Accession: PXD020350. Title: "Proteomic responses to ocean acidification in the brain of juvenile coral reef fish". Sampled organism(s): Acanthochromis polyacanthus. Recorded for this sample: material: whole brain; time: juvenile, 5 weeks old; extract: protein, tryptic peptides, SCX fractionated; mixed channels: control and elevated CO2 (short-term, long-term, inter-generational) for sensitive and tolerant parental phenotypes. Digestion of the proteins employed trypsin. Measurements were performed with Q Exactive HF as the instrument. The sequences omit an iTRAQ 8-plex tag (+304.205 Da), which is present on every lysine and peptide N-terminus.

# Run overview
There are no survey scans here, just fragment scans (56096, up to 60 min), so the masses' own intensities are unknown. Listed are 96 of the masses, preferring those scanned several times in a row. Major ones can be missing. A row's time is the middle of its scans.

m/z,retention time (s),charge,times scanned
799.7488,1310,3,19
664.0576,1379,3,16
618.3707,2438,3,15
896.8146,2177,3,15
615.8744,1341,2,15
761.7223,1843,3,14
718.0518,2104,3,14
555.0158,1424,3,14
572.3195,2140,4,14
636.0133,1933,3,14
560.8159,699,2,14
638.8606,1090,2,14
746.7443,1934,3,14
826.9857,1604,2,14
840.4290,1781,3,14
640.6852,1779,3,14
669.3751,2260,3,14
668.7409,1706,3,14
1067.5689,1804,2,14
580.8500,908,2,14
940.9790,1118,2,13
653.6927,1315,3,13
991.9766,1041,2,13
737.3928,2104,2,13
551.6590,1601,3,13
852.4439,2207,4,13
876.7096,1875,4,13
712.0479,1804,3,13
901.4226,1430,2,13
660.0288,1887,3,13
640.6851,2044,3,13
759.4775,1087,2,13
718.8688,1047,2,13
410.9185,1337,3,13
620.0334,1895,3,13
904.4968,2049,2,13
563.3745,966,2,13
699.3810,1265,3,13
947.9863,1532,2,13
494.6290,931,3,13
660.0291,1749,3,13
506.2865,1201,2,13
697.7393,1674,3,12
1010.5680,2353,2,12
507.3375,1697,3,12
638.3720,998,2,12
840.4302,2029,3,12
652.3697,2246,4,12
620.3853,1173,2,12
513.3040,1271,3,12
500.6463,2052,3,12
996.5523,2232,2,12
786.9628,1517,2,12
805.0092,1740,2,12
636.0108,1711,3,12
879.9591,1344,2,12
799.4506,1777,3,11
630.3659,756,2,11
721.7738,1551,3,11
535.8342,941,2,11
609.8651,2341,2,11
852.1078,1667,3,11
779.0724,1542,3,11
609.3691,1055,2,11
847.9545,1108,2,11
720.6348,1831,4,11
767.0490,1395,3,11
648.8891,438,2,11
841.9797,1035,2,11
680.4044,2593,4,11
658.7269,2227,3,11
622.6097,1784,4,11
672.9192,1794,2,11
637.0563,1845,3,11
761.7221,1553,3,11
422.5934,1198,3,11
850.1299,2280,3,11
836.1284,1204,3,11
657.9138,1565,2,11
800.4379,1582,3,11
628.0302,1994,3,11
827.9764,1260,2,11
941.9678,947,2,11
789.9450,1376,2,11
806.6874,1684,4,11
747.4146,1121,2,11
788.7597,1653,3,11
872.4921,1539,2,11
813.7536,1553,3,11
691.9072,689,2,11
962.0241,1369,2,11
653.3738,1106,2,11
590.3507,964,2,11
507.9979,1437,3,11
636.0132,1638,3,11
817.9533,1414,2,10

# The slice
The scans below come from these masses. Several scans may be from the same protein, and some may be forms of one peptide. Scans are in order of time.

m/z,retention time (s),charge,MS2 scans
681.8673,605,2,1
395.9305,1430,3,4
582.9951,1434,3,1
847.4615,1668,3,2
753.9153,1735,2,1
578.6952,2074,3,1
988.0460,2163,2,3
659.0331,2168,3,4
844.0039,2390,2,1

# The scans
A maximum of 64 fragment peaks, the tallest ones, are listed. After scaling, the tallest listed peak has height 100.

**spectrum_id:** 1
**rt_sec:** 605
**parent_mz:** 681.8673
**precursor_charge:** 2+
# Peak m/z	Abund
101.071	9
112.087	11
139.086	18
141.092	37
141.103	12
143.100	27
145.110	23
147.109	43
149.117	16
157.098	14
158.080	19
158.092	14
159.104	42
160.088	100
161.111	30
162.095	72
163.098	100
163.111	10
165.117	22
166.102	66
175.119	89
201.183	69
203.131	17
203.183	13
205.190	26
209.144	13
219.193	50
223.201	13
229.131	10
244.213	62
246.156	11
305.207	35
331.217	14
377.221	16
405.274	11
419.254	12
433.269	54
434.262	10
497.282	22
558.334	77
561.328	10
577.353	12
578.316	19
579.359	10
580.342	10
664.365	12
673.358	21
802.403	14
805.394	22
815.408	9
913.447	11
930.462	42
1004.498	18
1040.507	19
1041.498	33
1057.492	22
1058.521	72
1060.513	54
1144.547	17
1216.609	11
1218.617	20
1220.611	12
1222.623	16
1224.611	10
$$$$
Best match: QQEDAQLAR
Estimated probability: 0.99
Assignments:
ion	m/z
y1	175.119
y5	558.334
b1	433.269
y8	930.462
b4	805.394
y6	673.358
b6	1004.498
y1-NH3	158.092
y7	802.403
y8-NH3	913.447
imm. R-NH3	112.087
a1	405.274
y2	246.156
b2	561.328
y2-NH3	229.131
imm. Q	101.071

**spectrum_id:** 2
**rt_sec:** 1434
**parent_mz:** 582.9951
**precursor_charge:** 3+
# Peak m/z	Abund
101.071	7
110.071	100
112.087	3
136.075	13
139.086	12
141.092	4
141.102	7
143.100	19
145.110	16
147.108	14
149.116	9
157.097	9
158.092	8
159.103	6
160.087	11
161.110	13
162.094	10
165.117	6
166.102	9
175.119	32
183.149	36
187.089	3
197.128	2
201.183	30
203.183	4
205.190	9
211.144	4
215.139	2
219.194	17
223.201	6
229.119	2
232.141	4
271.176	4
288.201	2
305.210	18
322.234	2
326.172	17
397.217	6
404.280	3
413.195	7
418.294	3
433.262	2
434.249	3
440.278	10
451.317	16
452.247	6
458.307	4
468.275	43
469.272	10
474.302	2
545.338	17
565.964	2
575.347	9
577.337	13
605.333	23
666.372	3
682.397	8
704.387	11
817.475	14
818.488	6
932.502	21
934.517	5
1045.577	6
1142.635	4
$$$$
Best match: YHPIDIETSVIR
Estimated probability: 0.99
Assignments:
ion	m/z
imm. H	110.071
b1	468.275
int PI-CO	183.149
y1	175.119
b2	605.333
y8	932.502
intact tag	305.210
int PID	326.172
y7	817.475
imm. Y	136.075
a2	577.337
y6	704.387
a1	440.278
y5	575.347
y1-NH3	158.092
y9	1045.577
int PI	211.144
y10	1142.635
y2-NH3	271.176
imm. R-NH3	112.087
int ID	229.119
y4	474.302
y2	288.201

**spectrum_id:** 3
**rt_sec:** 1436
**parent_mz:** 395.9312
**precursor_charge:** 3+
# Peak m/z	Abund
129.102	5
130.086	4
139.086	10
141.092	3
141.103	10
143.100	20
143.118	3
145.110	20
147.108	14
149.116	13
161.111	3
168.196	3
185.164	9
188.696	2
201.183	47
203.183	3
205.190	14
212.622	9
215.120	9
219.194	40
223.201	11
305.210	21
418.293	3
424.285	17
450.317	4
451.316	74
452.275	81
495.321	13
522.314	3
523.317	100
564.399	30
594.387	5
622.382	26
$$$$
Best match: not identified

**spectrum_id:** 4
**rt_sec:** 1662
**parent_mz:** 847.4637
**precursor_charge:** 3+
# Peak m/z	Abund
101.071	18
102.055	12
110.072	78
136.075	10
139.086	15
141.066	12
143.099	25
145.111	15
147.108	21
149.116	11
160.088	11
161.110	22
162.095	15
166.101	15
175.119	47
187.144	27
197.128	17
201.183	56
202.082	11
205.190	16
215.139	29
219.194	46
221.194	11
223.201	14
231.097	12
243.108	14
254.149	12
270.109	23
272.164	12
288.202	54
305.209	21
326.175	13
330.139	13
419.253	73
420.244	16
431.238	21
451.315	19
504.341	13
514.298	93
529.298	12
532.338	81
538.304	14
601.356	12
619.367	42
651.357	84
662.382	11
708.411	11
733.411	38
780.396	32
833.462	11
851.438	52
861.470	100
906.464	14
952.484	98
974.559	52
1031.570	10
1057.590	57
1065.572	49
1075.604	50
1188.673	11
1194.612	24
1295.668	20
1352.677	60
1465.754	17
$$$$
Best match: NISNQLTIGTEITAEHPELR
Estimated probability: 0.90
Assignments:
ion	m/z
b5	861.470
y8	952.484
y4	514.298
y5	651.357
b2	532.338
imm. H	110.072
b1	419.253
y12	1352.677
b7-H2O	1057.590
y2	288.202
y7	851.438
b6	974.559
b7	1075.604
y9	1065.572
y1	175.119
b3	619.367
b4	733.411
y6	780.396
int LT	215.139
int LT-CO	187.144
y10	1194.612
y11	1295.668
imm. Q	101.071
y13	1465.754
int LT-H2O	197.128
int NQ	243.108
int SNQ	330.139
a2	504.341
b3-H2O	601.356
imm. E	102.055
int TE	231.097
int SN	202.082
b8	1188.673

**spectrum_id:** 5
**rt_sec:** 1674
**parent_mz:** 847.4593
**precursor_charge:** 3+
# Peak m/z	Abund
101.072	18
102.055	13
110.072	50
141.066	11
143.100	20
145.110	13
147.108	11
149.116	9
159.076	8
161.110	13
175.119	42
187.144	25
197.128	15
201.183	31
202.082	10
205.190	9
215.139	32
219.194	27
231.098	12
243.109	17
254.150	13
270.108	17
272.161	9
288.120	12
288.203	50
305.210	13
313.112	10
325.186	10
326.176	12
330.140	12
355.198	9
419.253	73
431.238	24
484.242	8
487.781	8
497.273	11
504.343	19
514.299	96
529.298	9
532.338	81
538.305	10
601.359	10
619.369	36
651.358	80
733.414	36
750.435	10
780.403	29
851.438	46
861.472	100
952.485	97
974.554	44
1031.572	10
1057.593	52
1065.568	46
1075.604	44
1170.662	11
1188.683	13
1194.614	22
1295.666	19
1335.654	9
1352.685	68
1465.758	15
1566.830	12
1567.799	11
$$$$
Same precursor as scan 4 and at about the same time. The peaks in common include scan 4's y6, y7, y8, y9, y10, y11, y12 and y13.
Best match: NISNQLTIGTEITAEHPELR
Estimated probability: 0.99
Assignments:
ion	m/z
b5	861.472
y8	952.485
y4	514.299
b2	532.338
y5	651.358
b1	419.253
y12	1352.685
b7-H2O	1057.593
imm. H	110.072
y2	288.203
y9	1065.568
y7	851.438
b7	1075.604
b6	974.554
y1	175.119
b3	619.369
b4	733.414
int LT	215.139
y6	780.403
int LT-CO	187.144
y10	1194.614
y11	1295.666
a2	504.343
imm. Q	101.072
int NQ	243.109
int GTE-H2O	270.108
int LT-H2O	197.128
y13	1465.758
int TIG-H2O	254.150
b8	1188.683
imm. E	102.055
int SNQ	330.140
int GTE	288.120
y14	1566.830
int TE	231.098
b8-H2O	1170.662
int GT-H2O	141.066
y4-NH3	497.273
b3-H2O	601.359
int SN	202.082
y12-NH3	1335.654
int TIG	272.161
int GT	159.076

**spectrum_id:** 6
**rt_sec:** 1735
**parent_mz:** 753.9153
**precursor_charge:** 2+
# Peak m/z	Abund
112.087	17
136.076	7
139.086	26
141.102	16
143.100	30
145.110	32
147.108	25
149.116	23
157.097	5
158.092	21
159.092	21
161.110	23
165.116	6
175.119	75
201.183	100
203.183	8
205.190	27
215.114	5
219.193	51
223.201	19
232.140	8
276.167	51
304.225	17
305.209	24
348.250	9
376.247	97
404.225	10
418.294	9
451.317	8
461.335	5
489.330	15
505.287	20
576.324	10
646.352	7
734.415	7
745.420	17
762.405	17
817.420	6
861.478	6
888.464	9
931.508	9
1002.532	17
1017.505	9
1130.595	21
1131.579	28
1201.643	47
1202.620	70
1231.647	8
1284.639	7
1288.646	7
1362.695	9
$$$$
Best match: AEAWVLETAGR
Estimated probability: 0.99
Assignments:
ion	m/z
b1	376.247
y1	175.119
y10	1131.579
y1-NH3	158.092
imm. W	159.092
b2	505.287
y7	745.420
imm. R-NH3	112.087
b4	762.405
y9	1002.532
y4	404.225
b3	576.324
y8	931.508
a1	348.250
y2	232.140
y6	646.352
a4	734.415
b5	861.478
y2-NH3	215.114

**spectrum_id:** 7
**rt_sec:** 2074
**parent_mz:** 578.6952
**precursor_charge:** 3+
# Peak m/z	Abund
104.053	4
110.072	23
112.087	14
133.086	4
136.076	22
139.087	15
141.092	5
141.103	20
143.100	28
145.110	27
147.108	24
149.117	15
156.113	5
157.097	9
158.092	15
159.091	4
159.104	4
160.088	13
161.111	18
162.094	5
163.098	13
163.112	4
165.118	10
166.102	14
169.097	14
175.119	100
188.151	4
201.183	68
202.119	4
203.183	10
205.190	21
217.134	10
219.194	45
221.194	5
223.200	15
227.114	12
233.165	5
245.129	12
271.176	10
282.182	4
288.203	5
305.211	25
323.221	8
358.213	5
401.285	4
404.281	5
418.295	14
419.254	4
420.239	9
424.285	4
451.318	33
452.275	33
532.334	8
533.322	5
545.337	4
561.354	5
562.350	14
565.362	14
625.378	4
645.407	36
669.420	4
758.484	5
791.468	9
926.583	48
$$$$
Best match: FLSRPALPFILR
Estimated probability: 0.99
Assignments:
ion	m/z
y1	175.119
y8	926.583
y5	645.407
b1	452.275
intact tag	305.211
y1-NH3	158.092
b2	565.362
imm. R-NH3	112.087
y2-NH3	271.176
b4-NH3	791.468
y9-NH3++	533.322
y2	288.203
y6	758.484
int LPF	358.213
a1	424.285
b7++	545.337
int PAL	282.182
y3	401.285

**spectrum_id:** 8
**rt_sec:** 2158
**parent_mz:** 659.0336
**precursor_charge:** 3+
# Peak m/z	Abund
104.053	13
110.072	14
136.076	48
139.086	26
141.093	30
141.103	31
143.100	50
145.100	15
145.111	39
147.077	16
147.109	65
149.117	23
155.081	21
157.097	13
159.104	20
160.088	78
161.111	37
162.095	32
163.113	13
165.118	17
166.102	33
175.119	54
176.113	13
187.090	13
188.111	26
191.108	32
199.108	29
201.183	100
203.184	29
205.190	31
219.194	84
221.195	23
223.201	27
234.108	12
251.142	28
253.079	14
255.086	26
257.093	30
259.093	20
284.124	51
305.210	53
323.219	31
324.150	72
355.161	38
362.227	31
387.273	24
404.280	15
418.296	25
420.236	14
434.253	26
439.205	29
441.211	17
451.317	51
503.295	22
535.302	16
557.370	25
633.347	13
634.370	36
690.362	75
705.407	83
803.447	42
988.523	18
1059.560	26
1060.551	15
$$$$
Best match: ETVAPGEALLGMDLVR
Estimated probability: 0.99
Assignments:
ion	m/z
b4	705.407
y6	690.362
y1	175.119
intact tag	305.210
int PGE	284.124
y7	803.447
int APGE	355.161
b3	634.370
b1	434.253
b8	1059.560
y3	387.273
b7	988.523
b2	535.302
imm. M	104.053
y5	633.347

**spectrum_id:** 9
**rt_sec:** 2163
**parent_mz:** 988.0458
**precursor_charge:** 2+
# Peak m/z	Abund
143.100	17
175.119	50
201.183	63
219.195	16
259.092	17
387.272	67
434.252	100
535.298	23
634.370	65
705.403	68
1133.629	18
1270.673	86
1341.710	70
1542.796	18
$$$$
Same neutral mass as scan 8, in a different charge state and at about the same time. Shared peaks include that scan's b1, b2, b3, b4, y1 and y3.
Best match: ETVAPGEALLGMDLVR
Estimated probability: 0.90
Assignments:
ion	m/z
b1	434.252
y12	1270.673
y13	1341.710
b4	705.403
y3	387.272
b3	634.370
y1	175.119
b2	535.298

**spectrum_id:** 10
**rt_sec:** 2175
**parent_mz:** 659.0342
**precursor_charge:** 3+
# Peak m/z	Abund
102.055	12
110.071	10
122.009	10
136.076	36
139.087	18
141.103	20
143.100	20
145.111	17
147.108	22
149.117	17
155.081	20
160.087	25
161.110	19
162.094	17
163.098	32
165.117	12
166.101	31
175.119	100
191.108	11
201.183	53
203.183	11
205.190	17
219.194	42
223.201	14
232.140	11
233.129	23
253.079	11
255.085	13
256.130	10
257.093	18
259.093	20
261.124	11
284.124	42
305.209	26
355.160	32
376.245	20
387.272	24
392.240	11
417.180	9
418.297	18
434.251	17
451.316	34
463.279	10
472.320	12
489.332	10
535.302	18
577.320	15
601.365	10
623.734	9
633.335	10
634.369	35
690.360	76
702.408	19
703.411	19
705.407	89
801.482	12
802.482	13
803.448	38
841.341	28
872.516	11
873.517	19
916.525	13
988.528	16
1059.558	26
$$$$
Same precursor as scan 8 and at about the same time. The peaks in common include scan 8's b4, b7, b8, y1, y3, y5, y6 and y7.
Best match: ETVAPGEALLGMDLVR
Estimated probability: 0.99
Assignments:
ion	m/z
y1	175.119
b4	705.407
y6	690.360
int PGE	284.124
y7	803.448
b3	634.369
int APGE	355.160
b8	1059.558
y3	387.272
b2	535.302
b1	434.251
b7	988.528
y8	916.525
imm. E	102.055
y5	633.335
int LGMD	417.180

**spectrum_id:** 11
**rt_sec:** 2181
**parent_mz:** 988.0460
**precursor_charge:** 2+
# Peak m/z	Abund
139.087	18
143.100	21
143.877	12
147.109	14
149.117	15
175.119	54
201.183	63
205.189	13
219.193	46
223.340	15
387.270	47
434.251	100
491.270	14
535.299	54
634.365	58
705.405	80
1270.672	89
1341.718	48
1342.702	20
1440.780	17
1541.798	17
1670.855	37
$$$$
Same precursor as scan 9 and at about the same time. Recurring here: that scan's b1, b2, b3, b4, y1, y3, y12 and y13.
Best match: ETVAPGEALLGMDLVR
Estimated probability: 0.90
Assignments:
ion	m/z
b1	434.251
y12	1270.672
b4	705.405
b3	634.365
b2	535.299
y1	175.119
y13	1341.718
y3	387.270
y14	1440.780

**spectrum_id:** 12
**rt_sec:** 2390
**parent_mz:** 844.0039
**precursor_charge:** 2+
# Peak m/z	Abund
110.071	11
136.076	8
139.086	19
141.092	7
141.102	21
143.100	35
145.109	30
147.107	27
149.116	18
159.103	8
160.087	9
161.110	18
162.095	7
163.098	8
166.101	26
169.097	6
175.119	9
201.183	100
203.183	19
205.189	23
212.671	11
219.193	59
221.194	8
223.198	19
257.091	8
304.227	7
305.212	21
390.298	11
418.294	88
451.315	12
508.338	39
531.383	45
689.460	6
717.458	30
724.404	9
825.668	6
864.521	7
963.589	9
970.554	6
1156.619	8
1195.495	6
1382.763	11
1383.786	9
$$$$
Best match: LLWFVTDGK
Estimated probability: 0.99
Assignments:
ion	m/z
b1	418.294
b2	531.383
y2	508.338
b3	717.458
intact tag	305.212
y1	451.315
a1	390.298
y4	724.404
b5	963.589
y7	1156.619
b4	864.521
y6	970.554
a3	689.460

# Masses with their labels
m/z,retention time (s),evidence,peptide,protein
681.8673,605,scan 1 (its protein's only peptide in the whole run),QQEDAQLAR,NAD(+) hydrolase SARM1 (A0A3Q1EWA3) (rests on one peptide)
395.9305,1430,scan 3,not assigned,-
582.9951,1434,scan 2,YHPIDIETSVIR,Disco-interacting protein 2 homolog A (A0A3Q1GWV4)
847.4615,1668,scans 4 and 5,NISNQLTIGTEITAEHPELR,Secernin-2 (A0A3Q1E9D5)
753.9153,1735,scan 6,AEAWVLETAGR,Secernin-2 (A0A3Q1E9D5)
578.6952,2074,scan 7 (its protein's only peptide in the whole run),FLSRPALPFILR,E3 ubiquitin ligase UBR4 C-terminal domain-containing protein (A0A3Q1FH36) (rests on one peptide)
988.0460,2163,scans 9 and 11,ETVAPGEALLGMDLVR,Secernin-2 (A0A3Q1E9D5)
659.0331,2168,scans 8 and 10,ETVAPGEALLGMDLVR,Secernin-2 (A0A3Q1E9D5)
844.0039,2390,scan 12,LLWFVTDGK,Disco-interacting protein 2 homolog A (A0A3Q1GWV4)

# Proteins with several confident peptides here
- Scans 2 and 12: 2 peptides of Disco-interacting protein 2 homolog A (A0A3Q1GWV4). These scans cover residues 238-246 and 1231-1242 of its 1333 residues.
- Scans 4, 5, 6, 8, 9, 10 and 11: 3 peptides of Secernin-2 (A0A3Q1E9D5). These scans cover residues 118-133, 181-191 and 204-223 of its 437 residues.